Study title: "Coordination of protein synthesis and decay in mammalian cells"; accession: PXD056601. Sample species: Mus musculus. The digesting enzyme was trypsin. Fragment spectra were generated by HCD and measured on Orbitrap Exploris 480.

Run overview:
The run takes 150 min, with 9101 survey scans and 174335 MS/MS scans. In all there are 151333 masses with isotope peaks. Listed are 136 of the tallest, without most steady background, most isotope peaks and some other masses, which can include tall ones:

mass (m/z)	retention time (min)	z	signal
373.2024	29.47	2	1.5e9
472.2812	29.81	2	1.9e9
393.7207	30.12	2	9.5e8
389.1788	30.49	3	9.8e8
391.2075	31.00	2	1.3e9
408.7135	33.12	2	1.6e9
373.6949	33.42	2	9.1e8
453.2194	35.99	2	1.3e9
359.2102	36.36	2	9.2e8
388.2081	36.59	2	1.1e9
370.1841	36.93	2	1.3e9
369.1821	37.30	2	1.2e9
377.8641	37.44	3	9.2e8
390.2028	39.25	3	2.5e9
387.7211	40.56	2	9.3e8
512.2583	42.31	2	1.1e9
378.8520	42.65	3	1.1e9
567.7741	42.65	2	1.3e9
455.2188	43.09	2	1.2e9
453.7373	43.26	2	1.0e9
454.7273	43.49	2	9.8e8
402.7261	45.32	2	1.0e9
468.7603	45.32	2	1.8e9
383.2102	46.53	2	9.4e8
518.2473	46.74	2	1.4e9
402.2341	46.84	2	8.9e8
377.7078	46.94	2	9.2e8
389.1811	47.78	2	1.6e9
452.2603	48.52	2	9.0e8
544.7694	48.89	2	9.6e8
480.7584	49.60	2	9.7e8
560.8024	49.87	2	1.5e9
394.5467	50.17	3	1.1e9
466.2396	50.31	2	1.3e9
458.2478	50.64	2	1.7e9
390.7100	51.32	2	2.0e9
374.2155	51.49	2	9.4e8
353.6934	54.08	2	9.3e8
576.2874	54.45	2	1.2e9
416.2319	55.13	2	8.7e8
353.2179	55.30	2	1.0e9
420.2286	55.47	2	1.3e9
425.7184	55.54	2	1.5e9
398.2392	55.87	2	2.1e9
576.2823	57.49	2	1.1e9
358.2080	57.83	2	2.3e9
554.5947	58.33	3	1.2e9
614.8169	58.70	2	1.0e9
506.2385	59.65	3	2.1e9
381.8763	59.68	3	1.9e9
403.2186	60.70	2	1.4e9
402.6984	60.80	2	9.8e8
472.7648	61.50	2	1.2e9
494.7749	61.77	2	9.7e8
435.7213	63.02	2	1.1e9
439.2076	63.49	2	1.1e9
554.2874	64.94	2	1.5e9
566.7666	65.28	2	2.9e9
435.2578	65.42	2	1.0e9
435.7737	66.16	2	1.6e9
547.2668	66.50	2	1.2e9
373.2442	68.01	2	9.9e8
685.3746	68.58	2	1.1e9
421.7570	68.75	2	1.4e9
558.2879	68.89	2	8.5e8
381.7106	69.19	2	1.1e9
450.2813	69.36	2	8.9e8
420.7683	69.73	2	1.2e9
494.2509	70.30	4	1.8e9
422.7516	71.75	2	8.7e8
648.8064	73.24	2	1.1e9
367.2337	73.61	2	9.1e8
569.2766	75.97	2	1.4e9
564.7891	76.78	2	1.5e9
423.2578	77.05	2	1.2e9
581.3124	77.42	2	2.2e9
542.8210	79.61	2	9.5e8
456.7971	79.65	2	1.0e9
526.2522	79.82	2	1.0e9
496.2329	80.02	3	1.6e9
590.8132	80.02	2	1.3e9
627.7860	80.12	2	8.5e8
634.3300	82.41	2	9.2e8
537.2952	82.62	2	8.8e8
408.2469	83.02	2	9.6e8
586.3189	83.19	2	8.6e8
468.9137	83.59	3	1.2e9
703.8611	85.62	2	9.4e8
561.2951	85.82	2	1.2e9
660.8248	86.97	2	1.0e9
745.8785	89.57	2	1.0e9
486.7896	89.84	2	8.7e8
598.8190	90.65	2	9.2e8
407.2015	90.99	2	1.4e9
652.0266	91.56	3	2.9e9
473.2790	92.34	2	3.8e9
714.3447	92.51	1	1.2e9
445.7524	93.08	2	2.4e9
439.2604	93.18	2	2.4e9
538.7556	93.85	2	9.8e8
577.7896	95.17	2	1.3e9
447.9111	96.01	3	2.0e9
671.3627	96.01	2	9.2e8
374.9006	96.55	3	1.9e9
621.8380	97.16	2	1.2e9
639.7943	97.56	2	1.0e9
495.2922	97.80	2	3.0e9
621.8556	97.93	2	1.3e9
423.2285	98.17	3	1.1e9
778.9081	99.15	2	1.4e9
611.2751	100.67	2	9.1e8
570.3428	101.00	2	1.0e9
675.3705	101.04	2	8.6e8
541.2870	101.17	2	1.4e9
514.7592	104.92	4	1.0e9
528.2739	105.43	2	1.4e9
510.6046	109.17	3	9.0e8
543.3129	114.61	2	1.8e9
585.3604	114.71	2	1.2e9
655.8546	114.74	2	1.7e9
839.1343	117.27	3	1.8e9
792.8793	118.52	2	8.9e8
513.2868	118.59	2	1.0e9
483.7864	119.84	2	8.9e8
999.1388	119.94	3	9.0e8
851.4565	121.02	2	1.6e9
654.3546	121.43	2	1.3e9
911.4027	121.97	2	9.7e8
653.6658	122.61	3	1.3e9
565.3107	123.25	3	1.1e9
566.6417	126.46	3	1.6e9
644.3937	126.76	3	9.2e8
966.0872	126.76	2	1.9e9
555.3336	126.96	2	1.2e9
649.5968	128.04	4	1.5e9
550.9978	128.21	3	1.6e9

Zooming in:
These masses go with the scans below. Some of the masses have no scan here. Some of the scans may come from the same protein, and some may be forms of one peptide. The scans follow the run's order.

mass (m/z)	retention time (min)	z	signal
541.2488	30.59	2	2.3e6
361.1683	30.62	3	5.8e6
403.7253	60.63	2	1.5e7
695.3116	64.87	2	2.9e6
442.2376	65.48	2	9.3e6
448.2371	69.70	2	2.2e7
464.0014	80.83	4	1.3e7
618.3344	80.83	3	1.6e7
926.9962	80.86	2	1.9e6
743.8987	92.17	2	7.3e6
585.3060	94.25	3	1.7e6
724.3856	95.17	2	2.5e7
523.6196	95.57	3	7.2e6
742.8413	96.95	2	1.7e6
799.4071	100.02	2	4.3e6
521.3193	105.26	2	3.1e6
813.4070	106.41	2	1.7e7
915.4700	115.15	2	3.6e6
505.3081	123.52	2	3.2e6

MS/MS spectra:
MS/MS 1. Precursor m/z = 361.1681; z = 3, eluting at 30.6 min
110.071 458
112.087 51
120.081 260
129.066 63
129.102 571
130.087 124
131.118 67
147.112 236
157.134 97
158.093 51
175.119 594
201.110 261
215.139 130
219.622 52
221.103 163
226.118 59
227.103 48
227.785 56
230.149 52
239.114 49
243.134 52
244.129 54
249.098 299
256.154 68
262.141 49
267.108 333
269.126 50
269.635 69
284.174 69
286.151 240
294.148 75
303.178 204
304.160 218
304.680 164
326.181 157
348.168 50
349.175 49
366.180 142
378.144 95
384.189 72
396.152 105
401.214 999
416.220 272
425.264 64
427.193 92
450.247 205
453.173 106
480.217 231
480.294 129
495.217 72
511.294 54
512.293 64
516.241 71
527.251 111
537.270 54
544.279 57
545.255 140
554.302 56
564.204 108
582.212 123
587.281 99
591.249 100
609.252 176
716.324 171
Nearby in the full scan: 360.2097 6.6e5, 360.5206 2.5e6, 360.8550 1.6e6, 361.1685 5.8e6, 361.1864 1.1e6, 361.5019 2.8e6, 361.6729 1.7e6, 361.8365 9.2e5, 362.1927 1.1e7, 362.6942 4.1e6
Proposed sequence: VEHEADPER (confident)
Source protein: DNA polymerase alpha catalytic subunit (Pola1, P33609)
What each peak is: 110.07 (imm(H)), 112.09 (imm(R-NH3)), 158.09 (y1-NH3+), 175.12 (y1+), 201.11 (y3++), 286.15 (y2-H2O+), 294.15 (y5++), 304.16 (y2+), 348.17 (b3-H2O+), 366.18 (b3+), 378.14 (int EHE-H2O), 384.19 (y3-NH3+), 396.15 (int EHE), 401.21 (y3+), 427.19 (y7++), 453.17 (int HEAD), 495.22 (b4+), 516.24 (y4+), 587.28 (y5+), 716.32 (y6+)

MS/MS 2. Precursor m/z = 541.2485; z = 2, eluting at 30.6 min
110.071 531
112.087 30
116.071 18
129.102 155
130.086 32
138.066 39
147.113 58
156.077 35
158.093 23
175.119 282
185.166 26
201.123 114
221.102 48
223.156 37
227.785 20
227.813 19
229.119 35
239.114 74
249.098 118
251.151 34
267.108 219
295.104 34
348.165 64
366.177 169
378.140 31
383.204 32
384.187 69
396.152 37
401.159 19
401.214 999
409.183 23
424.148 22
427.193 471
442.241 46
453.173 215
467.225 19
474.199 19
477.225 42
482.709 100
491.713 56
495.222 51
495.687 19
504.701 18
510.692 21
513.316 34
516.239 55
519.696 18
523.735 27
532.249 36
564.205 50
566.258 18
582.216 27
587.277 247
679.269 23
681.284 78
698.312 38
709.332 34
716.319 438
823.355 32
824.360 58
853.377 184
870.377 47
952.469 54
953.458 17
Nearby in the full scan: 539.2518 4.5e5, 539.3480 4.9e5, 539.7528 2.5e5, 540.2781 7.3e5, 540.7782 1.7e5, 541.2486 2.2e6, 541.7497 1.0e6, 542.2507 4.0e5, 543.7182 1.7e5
Same neutral mass as scan 1, at another charge and at about the same time. The peaks in common include that scan's b3+, b4+, y1+, y3+, y4+, y5+, y6+ and y7++.
Proposed sequence: VEHEADPER (confident)
Source protein: DNA polymerase alpha catalytic subunit (Pola1, P33609)
What each peak is: 110.07 (imm(H)), 112.09 (imm(R-NH3)), 158.09 (y1-NH3+), 175.12 (y1+), 201.12 (a2+), 229.12 (b2+), 239.11 (int EH-CO), 249.10 (int EH-H2O), 267.11 (int EH), 348.17 (b3-H2O+), 366.18 (b3+), 378.14 (int EHE-H2O), 383.20 (y3-H2O+), 384.19 (y3-NH3+), 396.15 (int EHE), 401.21 (y3+), 427.19 (y7++), 453.17 (int HEAD), 467.23 (a4+), 482.71 (y8-H2O++), 491.71 (y8++), 495.22 (b4+), 516.24 (y4+), 532.25 (precursor-H2O++), 566.26 (b5+), 587.28 (y5+), 681.28 (b6+), 698.31 (y6-H2O+), 716.32 (y6+), 853.38 (y7+)

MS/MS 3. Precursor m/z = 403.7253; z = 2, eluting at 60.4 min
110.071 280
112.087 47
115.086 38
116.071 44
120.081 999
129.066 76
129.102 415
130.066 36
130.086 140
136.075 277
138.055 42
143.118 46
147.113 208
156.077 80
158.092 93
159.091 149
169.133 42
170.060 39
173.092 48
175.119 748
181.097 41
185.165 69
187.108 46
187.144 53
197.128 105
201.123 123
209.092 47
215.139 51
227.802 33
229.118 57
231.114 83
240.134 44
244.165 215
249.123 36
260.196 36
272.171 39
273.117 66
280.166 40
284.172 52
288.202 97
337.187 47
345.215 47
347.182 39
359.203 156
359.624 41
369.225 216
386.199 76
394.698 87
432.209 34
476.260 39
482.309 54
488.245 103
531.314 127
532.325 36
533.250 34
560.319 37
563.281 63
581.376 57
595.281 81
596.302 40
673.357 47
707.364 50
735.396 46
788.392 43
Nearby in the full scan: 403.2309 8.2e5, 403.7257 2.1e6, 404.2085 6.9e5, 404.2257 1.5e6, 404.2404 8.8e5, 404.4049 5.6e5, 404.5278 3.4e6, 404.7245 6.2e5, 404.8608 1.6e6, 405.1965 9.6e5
Proposed sequence: AGFSVTPK (confident)
Source protein: Lipid droplet-associated hydrolase (Ldah, Q8BVA5)
What each peak is: 120.08 (imm(F)), 129.07 (b2+), 129.10 (y1-H2O+), 130.09 (y1-NH3+), 147.11 (y1+), 244.17 (y2+), 345.22 (y3+), 359.20 (y7-H2O++), 531.31 (y5+), 563.28 (b6+), 735.40 (y7+)

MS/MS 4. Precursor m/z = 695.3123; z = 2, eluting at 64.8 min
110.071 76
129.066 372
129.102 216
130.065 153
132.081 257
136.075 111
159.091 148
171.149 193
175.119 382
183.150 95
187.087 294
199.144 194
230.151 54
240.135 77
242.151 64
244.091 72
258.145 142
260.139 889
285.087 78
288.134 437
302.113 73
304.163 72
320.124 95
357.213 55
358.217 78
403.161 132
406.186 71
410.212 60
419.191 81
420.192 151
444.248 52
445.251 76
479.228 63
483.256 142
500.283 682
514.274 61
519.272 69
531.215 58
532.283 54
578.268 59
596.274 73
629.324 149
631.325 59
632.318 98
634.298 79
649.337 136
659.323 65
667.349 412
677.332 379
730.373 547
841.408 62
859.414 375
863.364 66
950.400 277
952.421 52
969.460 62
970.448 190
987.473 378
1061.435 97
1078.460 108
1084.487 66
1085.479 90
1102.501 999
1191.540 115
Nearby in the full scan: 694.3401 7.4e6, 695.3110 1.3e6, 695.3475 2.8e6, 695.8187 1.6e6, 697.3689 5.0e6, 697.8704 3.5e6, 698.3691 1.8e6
Proposed sequence: TWDQETEPVER (fairly confident)
Source protein: DNA polymerase alpha catalytic subunit (Pola1, P33609)
What each peak is: 159.09 (imm(W)), 175.12 (y1+), 244.09 (int DQ), 260.14 (a2+), 288.13 (b2+), 302.11 (int WD), 304.16 (y2+), 403.16 (b3+), 483.26 (y4-NH3+), 500.28 (y4+), 531.22 (b4+), 629.32 (y5+), 730.37 (y6+), 841.41 (y7-H2O+), 859.41 (y7+), 969.46 (y8-H2O+), 970.45 (y8-NH3+), 987.47 (y8+), 1084.49 (y9-H2O+), 1085.48 (y9-NH3+), 1102.50 (y9+)
Likely also present: VVIQSNDDIAC[Carbamidomethyl]R, 2+, precursor 695.35. Ions: 199.14 (b2+), 406.19 (y3+), 519.27 (y4+), 634.30 (y5+), 863.36 (y7+), 950.40 (y8+), 1078.46 (y9+), 1191.54 (y10+)

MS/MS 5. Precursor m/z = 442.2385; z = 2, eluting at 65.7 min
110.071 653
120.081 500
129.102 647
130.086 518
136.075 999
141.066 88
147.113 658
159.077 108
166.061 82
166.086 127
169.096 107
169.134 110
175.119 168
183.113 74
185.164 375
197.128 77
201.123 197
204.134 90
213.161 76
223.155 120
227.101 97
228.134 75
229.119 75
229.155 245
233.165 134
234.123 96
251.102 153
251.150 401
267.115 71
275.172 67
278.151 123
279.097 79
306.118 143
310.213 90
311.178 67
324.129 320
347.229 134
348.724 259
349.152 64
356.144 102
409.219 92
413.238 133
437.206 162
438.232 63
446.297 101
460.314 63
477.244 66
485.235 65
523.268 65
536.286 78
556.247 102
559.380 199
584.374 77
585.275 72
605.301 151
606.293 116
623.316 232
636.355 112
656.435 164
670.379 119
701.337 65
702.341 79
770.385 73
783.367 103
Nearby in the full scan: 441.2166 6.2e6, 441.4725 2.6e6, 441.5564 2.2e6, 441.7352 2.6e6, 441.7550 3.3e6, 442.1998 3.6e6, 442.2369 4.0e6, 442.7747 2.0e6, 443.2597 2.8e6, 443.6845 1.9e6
Proposed sequence: LFANYAGK (confident)
Source protein: DNA polymerase alpha catalytic subunit (Pola1, P33609)
What each peak is: 120.08 (imm(F)), 129.10 (y1-H2O+), 130.09 (y1-NH3+), 136.08 (imm(Y)), 147.11 (y1+), 204.13 (y2+), 233.17 (a2+), 275.17 (y3+), 349.15 (int ANY), 438.23 (y4+), 606.29 (y6-NH3+), 623.32 (y6+), 770.39 (y7+)
Likely also present: VEPVLVTK, 2+, precursor 442.78. Ions: 229.12 (b2+), 347.23 (y3+), 460.31 (y4+), 559.38 (y5+), 656.44 (y6+)

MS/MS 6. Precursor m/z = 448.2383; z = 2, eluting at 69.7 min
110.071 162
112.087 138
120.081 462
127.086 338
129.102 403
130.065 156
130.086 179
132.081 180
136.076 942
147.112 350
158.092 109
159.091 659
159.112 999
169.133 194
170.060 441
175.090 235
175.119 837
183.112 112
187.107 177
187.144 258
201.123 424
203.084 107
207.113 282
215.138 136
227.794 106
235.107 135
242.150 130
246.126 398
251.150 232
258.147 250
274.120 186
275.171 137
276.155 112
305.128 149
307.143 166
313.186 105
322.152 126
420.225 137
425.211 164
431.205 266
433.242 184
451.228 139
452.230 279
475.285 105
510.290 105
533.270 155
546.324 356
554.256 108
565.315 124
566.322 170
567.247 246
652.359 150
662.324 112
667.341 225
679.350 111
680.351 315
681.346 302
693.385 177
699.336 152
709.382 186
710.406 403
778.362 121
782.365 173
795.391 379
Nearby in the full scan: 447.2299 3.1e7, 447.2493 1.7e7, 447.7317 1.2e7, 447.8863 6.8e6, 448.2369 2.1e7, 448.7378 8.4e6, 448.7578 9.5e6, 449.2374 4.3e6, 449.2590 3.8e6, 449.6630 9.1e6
Proposed sequence: AMFIASAGK (fairly confident)
Source protein: DNA polymerase alpha catalytic subunit (Pola1, P33609)
What each peak is: 120.08 (imm(F)), 129.10 (y1-H2O+), 130.09 (y1-NH3+), 147.11 (y1+), 175.09 (a2+), 187.11 (y2-NH3+), 203.08 (b2+), 258.15 (y3-NH3+), 275.17 (y3+), 433.24 (y5+), 546.32 (y6+), 693.39 (y7+)

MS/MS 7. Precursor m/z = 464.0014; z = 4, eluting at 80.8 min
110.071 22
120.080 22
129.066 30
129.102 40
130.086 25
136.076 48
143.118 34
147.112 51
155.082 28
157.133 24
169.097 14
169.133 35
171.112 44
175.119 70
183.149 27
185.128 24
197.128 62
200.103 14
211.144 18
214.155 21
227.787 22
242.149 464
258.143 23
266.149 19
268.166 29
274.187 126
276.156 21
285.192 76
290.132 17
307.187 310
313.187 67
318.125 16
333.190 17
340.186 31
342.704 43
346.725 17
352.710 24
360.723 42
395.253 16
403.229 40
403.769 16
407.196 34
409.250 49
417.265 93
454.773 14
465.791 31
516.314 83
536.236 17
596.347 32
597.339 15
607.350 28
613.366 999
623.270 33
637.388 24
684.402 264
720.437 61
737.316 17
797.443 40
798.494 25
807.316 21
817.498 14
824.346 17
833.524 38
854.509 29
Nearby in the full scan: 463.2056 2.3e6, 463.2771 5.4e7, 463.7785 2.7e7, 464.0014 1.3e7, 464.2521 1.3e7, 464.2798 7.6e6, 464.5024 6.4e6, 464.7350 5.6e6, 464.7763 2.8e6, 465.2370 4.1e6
Proposed sequence: LKDHLLIPVSNSEMEK (fairly confident)
Source protein: N(G),N(G)-dimethylarginine dimethylaminohydrolase 1 (Ddah1, Q9CWS0)
What each peak is: 110.07 (imm(H)), 129.10 (y1-H2O+), 130.09 (y1-NH3+), 147.11 (y1+), 258.14 (y2-H2O+), 276.16 (y2+), 340.19 (b3-NH3+), 360.72 (b6++), 407.20 (y3+), 417.27 (b7++), 465.79 (b8++), 536.24 (y4+), 607.35 (b5+), 623.27 (y5+), 720.44 (b6+), 737.32 (y6+), 807.32 (y7-NH3+), 824.35 (y7+), 833.52 (b7+)
Likely also present: AGLAPLEVR, 2+, precursor 463.28. Ions: 129.07 (b2+), 175.12 (y1+), 242.15 (b3+), 274.19 (y2+), 313.19 (b4+), 403.23 (y3+), 516.31 (y4+), 613.37 (y5+), 684.40 (y6+), 854.51 (y8+)

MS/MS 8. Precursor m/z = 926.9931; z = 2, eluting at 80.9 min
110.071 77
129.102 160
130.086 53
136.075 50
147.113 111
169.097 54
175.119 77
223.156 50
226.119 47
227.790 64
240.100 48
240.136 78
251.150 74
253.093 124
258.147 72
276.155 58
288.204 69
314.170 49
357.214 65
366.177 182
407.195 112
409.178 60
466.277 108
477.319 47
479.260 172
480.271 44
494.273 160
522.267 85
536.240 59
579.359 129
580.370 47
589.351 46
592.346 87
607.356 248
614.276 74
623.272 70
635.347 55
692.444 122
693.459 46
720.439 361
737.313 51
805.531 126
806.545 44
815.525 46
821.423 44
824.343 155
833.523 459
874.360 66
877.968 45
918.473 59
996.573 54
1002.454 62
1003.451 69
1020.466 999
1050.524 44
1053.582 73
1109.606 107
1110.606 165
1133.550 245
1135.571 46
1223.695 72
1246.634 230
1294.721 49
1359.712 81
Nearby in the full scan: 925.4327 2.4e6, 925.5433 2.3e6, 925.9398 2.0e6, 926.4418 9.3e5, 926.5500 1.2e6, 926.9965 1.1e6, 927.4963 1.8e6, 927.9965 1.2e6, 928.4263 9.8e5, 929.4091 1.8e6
The same neutral mass as scan 7, at another charge and at about the same time. The peaks in common include scan 7's b7+, y1+, y2+, y3+, y4+, y5+, y6+ and y7+.
Proposed sequence: LKDHLLIPVSNSEMEK (confident)
Source protein: N(G),N(G)-dimethylarginine dimethylaminohydrolase 1 (Ddah1, Q9CWS0)
What each peak is: 110.07 (imm(H)), 129.10 (y1-H2O+), 130.09 (y1-NH3+), 147.11 (y1+), 223.16 (int HL-CO), 251.15 (int HL), 253.09 (int DH), 258.15 (y2-H2O+), 276.16 (y2+), 357.21 (b3+), 366.18 (int DHL), 407.20 (y3+), 466.28 (a4+), 477.32 (int HLLI), 479.26 (int DHLL), 494.27 (b4+), 536.24 (y4+), 579.36 (a5+), 589.35 (b5-H2O+), 607.36 (b5+), 614.28 (int PVSNSE), 623.27 (y5+), 692.44 (a6+), 720.44 (b6+), 737.31 (y6+), 805.53 (a7+), 824.34 (y7+), 833.52 (b7+), 918.47 (precursor-NH3++), 1002.45 (y9-H2O+), 1003.45 (y9-H2O+ isotope), 1020.47 (y9+), 1133.55 (y10+), 1246.63 (y11+), 1359.71 (y12+)

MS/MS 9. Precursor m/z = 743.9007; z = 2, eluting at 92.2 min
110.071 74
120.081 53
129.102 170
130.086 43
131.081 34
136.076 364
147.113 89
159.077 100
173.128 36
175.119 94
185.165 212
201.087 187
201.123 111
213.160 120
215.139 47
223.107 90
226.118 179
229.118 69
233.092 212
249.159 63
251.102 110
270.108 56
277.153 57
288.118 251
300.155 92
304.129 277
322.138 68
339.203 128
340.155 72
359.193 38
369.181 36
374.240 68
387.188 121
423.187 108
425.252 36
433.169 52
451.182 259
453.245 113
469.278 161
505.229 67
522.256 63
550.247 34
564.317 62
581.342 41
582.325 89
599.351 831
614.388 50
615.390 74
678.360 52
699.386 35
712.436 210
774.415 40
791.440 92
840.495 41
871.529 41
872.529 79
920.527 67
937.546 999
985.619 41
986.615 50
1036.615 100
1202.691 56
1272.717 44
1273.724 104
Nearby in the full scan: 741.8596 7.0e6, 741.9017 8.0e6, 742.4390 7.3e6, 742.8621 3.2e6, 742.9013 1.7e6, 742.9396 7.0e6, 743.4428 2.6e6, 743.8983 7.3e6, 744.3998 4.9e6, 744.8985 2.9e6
Proposed sequence: YSAEVPQLPQNLK (confident)
Source protein: DNA polymerase alpha catalytic subunit (Pola1, P33609)
What each peak is: 129.10 (y1-H2O+), 130.09 (y1-NH3+), 131.08 (int SA-CO), 136.08 (imm(Y)), 147.11 (y1+), 159.08 (int SA), 201.09 (int AE), 201.12 (int EV-CO), 223.11 (a2+), 226.12 (int PQ), 229.12 (int EV), 233.09 (b2-H2O+), 251.10 (b2+), 270.11 (int SAE-H2O), 288.12 (int SAE), 300.16 (int AEV), 304.13 (b3-H2O+), 322.14 (b3+), 339.20 (int PQL), 374.24 (y3+), 387.19 (int SAEV), 423.19 (a4+), 433.17 (b4-H2O+), 451.18 (b4+), 453.25 (int LPQN), 469.28 (y8++), 522.26 (a5+), 550.25 (b5+), 564.32 (int PQLPQ), 582.33 (y5-NH3+), 599.35 (y5+), 678.36 (int PQLPQN), 712.44 (y6+), 840.50 (y7+), 920.53 (y8-NH3+), 937.55 (y8+), 1036.62 (y9+)

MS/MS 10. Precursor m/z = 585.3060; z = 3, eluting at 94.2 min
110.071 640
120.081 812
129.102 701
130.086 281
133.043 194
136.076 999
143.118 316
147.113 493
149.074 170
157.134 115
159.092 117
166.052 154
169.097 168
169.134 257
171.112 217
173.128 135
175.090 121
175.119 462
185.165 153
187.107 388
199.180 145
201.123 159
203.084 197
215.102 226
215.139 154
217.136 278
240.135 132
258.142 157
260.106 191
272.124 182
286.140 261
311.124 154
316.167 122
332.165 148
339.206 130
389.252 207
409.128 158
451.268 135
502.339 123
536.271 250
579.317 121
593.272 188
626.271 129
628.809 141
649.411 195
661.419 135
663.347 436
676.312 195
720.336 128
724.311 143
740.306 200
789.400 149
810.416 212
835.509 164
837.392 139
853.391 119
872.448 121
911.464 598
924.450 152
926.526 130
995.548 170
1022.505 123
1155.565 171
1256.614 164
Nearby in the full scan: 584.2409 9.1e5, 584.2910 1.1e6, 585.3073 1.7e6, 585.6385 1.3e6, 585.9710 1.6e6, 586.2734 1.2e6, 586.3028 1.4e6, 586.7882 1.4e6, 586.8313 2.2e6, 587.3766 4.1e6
Proposed sequence: VDGLLTC[Carbamidomethyl]C[Carbamidomethyl]SVFINKK (confident)
Source protein: N(G),N(G)-dimethylarginine dimethylaminohydrolase 1 (Ddah1, Q9CWS0)
What each peak is: 120.08 (imm(F)), 129.10 (y1-H2O+), 130.09 (y1-NH3+), 133.04 (imm(C(cam))), 147.11 (y1+), 187.11 (a2+), 215.10 (b2+), 272.12 (b3+), 286.14 (int DGL), 389.25 (y3+), 502.34 (y4+), 628.81 (y10++), 649.41 (y5+), 835.51 (y7+), 995.55 (y8+), 1155.57 (y9+), 1256.61 (y10+)

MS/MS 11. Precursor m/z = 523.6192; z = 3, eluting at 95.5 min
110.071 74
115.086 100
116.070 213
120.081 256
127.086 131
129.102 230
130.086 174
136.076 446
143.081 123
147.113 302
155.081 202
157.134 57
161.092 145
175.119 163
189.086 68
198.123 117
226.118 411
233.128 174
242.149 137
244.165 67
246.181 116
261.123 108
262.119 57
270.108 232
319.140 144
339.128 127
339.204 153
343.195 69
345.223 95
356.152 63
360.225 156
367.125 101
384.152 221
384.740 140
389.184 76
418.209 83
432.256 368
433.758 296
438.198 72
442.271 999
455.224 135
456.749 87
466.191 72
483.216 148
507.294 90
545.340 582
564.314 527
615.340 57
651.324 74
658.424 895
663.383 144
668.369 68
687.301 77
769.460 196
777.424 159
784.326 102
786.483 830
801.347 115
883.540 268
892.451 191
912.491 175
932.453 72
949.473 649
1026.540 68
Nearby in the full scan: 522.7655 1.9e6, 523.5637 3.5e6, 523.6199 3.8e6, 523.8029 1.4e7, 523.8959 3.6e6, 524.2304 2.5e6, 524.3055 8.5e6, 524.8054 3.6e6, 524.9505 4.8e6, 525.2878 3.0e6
Proposed sequence: STGALLNPFSVHTPK (fairly confident)
Source protein: DNA polymerase alpha catalytic subunit (Pola1, P33609)
What each peak is: 110.07 (imm(H)), 120.08 (imm(F)), 129.10 (y1-H2O+), 130.09 (y1-NH3+), 147.11 (y1+), 161.09 (a2+), 189.09 (b2+), 233.13 (y4-NH3++), 244.17 (y2+), 456.75 (y8++), 564.31 (y5-NH3+), 668.37 (y6+), 912.49 (y8+), 1026.54 (y9+)
Likely also present: YPQLLSGIR, 2+, precursor 523.80. Ions: 175.12 (y1+), 261.12 (b2+), 345.22 (y3+), 389.18 (b3+), 432.26 (y4+), 545.34 (y5+), 658.42 (y6+), 786.48 (y7+), 883.54 (y8+)

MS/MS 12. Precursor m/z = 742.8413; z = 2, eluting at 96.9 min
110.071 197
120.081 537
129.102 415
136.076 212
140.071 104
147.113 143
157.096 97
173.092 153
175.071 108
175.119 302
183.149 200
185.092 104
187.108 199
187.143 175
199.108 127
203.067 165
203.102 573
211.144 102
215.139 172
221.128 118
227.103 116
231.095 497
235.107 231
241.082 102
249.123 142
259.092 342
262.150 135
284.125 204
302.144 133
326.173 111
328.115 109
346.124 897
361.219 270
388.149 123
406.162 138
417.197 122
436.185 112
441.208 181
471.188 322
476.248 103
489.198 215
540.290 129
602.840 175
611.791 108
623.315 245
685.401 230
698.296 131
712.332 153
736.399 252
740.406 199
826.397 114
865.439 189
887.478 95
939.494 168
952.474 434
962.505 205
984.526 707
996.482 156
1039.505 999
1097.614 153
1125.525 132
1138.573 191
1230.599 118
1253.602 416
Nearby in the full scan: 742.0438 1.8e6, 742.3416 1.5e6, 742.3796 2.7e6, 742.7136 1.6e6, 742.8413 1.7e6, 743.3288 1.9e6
Proposed sequence: DFPEGNIYLC[Carbamidomethyl]EK (confident)
Source protein: Lipid droplet-associated hydrolase (Ldah, Q8BVA5)
What each peak is: 120.08 (imm(F)), 129.10 (y1-H2O+), 136.08 (imm(Y)), 147.11 (y1+), 235.11 (a2+), 436.19 (y3+), 471.19 (b4-H2O+), 489.20 (b4+), 611.79 (y10++), 712.33 (y5+), 996.48 (y8+), 1125.53 (y9+)
Likely also present: TEDVSSEIFDVSR, 2+, precursor 742.34. Ions: 175.12 (y1+), 262.15 (y2+), 346.12 (b3+), 361.22 (y3+), 476.25 (y4+), 623.32 (y5+), 736.40 (y6+), 865.44 (y7+), 952.47 (y8+), 1039.51 (y9+), 1138.57 (y10+), 1253.60 (y11+)

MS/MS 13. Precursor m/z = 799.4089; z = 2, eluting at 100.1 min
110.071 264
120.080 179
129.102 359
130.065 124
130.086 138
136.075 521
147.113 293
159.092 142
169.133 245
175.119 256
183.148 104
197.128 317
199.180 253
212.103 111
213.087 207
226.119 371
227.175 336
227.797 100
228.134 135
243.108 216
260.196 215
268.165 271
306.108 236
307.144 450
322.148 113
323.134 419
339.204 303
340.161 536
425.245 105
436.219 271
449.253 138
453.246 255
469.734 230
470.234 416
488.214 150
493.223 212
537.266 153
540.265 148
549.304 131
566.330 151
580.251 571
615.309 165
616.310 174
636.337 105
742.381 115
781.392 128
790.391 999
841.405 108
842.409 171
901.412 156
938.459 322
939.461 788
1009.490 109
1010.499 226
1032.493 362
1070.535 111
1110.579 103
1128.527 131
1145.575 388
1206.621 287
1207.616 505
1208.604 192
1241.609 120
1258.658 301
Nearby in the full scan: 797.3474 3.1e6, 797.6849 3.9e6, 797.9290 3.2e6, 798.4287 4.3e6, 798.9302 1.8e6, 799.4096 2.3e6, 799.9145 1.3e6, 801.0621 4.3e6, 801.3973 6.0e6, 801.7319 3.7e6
Proposed sequence: NPQLLNQPISWC[Carbamidomethyl]K (confident)
Source protein: DNA polymerase alpha catalytic subunit (Pola1, P33609)
What each peak is: 129.10 (y1-H2O+), 130.09 (y1-NH3+), 147.11 (y1+), 159.09 (imm(W)), 212.10 (b2+), 307.14 (y2+), 322.15 (b3-H2O+), 323.13 (b3-NH3+), 339.20 (int PQL), 340.16 (b3+), 436.22 (b4-NH3+), 453.25 (b4+), 493.22 (y3+), 549.30 (b5-NH3+), 566.33 (b5+), 580.25 (y4+), 790.39 (y6+), 1032.49 (y8+), 1145.58 (y9+), 1258.66 (y10+)
Likely also present: LLYPVAPPEPVEDR, 2+, precursor 797.92. Ions: 175.12 (y1+), 227.18 (b2+), 615.31 (y5+), 841.41 (y7+), 938.46 (y8+), 1009.49 (y9+)

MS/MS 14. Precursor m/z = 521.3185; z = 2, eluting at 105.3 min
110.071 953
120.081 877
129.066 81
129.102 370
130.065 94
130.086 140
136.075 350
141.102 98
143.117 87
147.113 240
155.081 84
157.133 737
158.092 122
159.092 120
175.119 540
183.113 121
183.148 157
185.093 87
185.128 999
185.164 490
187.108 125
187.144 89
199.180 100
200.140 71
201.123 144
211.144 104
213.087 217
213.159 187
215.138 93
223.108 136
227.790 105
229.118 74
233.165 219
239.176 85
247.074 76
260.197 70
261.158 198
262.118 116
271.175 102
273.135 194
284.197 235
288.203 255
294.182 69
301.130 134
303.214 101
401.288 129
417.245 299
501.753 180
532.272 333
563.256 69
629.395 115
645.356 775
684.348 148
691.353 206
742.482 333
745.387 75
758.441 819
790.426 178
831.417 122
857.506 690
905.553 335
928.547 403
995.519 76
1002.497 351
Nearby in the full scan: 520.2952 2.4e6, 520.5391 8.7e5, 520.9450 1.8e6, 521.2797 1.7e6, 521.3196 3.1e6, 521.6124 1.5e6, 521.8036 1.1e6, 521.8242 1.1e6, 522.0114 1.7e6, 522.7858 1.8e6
Proposed sequence: ILGLEQQLK (tentative) or LLGELLLDR (doubtful)
Source protein: Cingulin (Cgn, P59242), if the peptide is right
What each peak is (first sequence): 129.10 (y1-H2O+), 130.09 (y1-NH3+), 147.11 (y1+), 199.18 (a2+), 260.20 (y2+), 284.20 (b3+), 645.36 (y5+), 758.44 (y6+), 928.55 (y8+)

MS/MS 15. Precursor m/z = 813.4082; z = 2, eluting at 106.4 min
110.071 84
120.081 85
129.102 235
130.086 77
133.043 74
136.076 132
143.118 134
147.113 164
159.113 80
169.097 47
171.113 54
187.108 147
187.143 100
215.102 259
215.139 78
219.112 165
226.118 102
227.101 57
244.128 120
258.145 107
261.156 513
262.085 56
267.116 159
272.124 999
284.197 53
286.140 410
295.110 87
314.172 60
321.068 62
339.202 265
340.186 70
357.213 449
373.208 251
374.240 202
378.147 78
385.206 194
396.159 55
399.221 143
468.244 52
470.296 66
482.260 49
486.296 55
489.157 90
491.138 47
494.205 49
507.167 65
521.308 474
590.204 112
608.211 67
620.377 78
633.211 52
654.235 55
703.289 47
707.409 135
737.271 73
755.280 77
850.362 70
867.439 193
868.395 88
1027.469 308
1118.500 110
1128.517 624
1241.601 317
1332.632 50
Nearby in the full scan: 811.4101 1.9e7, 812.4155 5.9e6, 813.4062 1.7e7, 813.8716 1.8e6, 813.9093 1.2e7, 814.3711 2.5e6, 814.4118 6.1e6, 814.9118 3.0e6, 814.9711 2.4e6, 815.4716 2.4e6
Compared with scan 10, this peptide measures about 128.09 Da lighter. Recurring here: that scan's b2+, b3+ and y1+. Shifted by that mass: scan 10's y3+ to 261.16 (y2+ here), y4+ to 374.24 (y3+ here), y5+ to 521.31 (y4+ here), y7+ to 707.41 (y6+ here), y8+ to 867.44 (y7+ here).
Proposed sequence: VDGLLTC[Carbamidomethyl]C[Carbamidomethyl]SVFINK (confident)
Source protein: N(G),N(G)-dimethylarginine dimethylaminohydrolase 1 (Ddah1, Q9CWS0)
What each peak is: 120.08 (imm(F)), 129.10 (y1-H2O+), 130.09 (y1-NH3+), 133.04 (imm(C(cam))), 143.12 (int GL-CO), 147.11 (y1+), 171.11 (int GL), 187.11 (a2+), 187.14 (int LT-CO), 215.10 (b2+), 215.14 (int LT), 244.13 (a3+), 261.16 (y2+), 262.09 (int TC[Carbamidomethyl]), 272.12 (b3+), 284.20 (int GLL), 286.14 (int DGL), 321.07 (int C[Carbamidomethyl]C[Carbamidomethyl]), 357.21 (y3-NH3+), 374.24 (y3+), 385.21 (b4+), 399.22 (int DGLL), 494.21 (int C[Carbamidomethyl]SVF), 507.17 (int C[Carbamidomethyl]C[Carbamidomethyl]SV), 521.31 (y4+), 620.38 (y5+), 707.41 (y6+), 867.44 (y7+), 1027.47 (y8+), 1128.52 (y9+), 1241.60 (y10+)
Likely also present: YMTISDEWDIPEK, 2+, precursor 813.87. Ions: 295.11 (b2+), 373.21 (y3+), 396.16 (b3+), 1118.50 (y9+), 1332.63 (y11+)

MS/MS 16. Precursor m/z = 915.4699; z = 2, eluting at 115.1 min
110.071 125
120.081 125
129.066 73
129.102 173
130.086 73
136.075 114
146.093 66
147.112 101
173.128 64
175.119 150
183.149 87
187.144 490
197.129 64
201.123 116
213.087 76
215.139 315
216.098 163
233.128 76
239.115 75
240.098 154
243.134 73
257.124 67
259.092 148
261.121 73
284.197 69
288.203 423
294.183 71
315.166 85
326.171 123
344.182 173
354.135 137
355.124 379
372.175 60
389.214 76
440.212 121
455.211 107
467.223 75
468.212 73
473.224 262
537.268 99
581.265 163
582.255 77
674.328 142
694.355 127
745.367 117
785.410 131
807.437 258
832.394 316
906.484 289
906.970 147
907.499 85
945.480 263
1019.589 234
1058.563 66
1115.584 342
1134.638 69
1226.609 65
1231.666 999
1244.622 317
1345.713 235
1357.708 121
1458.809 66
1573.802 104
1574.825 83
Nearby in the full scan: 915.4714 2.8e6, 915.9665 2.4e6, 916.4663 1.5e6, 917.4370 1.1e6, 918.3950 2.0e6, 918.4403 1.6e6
Proposed sequence: QQDLNPDLVLQYDIR (confident)
Source protein: DNA polymerase alpha catalytic subunit (Pola1, P33609)
What each peak is: 136.08 (imm(Y)), 175.12 (y1+), 213.09 (int PD), 239.12 (b2-H2O+), 240.10 (b2-NH3+), 257.12 (b2+), 288.20 (y2+), 326.17 (int PDL), 355.12 (b3-NH3+), 440.21 (int DLNP), 467.22 (b4-H2O+), 468.21 (b4-NH3+), 581.27 (b5-H2O+), 582.26 (b5-NH3+), 694.36 (y5+), 807.44 (y6+), 906.97 (precursor-NH3++), 1019.59 (y8+), 1231.67 (y10+), 1345.71 (y11+), 1458.81 (y12+)

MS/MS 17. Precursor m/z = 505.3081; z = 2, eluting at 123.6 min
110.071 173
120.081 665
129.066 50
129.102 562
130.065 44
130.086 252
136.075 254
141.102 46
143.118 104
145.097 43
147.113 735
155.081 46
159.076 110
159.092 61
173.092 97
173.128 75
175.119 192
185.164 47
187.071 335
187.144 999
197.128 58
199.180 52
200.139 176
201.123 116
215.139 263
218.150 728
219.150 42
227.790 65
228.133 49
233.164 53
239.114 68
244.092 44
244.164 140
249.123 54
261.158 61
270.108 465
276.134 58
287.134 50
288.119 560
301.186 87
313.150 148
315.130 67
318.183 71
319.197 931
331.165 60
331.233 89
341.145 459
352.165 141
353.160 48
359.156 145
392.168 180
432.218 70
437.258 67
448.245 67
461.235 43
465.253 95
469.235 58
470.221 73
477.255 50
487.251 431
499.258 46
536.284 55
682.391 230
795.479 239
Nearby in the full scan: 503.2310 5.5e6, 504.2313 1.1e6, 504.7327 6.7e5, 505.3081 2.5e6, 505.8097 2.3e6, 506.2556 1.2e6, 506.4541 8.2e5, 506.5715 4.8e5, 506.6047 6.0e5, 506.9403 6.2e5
Proposed sequence: TLIGFFLAK (confident)
Source protein: DNA polymerase alpha catalytic subunit (Pola1, P33609)
What each peak is: 120.08 (imm(F)), 129.10 (y1-H2O+), 130.09 (y1-NH3+), 147.11 (y1+), 187.14 (a2+), 197.13 (b2-H2O+), 200.14 (y2-H2O+), 201.12 (y2-NH3+), 215.14 (b2+), 218.15 (y2+), 318.18 (int IGF), 331.23 (y3+), 352.17 (int GFF), 465.25 (int IGFF), 682.39 (y6+), 795.48 (y7+)

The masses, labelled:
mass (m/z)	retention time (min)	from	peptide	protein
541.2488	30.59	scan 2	VEHEADPER	Pola1
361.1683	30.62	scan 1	VEHEADPER	Pola1
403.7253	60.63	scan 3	AGFSVTPK	Ldah
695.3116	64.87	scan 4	TWDQETEPVER	Pola1
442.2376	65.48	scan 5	LFANYAGK	Pola1
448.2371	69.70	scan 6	AMFIASAGK	Pola1
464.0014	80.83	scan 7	LKDHLLIPVSNSEMEK	Ddah1
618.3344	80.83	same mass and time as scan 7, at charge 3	LKDHLLIPVSNSEMEK	Ddah1
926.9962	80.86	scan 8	LKDHLLIPVSNSEMEK	Ddah1
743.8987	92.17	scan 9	YSAEVPQLPQNLK	Pola1
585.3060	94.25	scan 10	VDGLLTC[Carbamidomethyl]C[Carbamidomethyl]SVFINKK	Ddah1
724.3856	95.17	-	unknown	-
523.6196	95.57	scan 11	STGALLNPFSVHTPK	Pola1
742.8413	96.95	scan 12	DFPEGNIYLC[Carbamidomethyl]EK	Ldah
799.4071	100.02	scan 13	NPQLLNQPISWC[Carbamidomethyl]K	Pola1
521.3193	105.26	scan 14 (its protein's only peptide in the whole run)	ILGLEQQLK (uncertain)	Cgn, if the peptide is right (rests on one peptide)
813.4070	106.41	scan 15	VDGLLTC[Carbamidomethyl]C[Carbamidomethyl]SVFINK	Ddah1
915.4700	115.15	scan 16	QQDLNPDLVLQYDIR	Pola1
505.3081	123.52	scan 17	TLIGFFLAK	Pola1

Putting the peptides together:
- Scans 1, 2, 4, 5, 6, 9, 11, 13, 16 and 17: 9 peptides of DNA polymerase alpha catalytic subunit (Pola1, P33609). These scans cover residues 142-150, 192-206, 278-297, 461-473, 507-519, 621-629, 935-949 and 1457-1464 of its 1465 residues.
- Scans 3 and 12: 2 peptides of Lipid droplet-associated hydrolase (Ldah, Q8BVA5). These scans cover residues 83-90 and 286-297 of its 326 residues.
- Scans 7, 8, 10 and 15: 3 peptides of N(G),N(G)-dimethylarginine dimethylaminohydrolase 1 (Ddah1, Q9CWS0). These scans cover residues 252-282 of its 285 residues.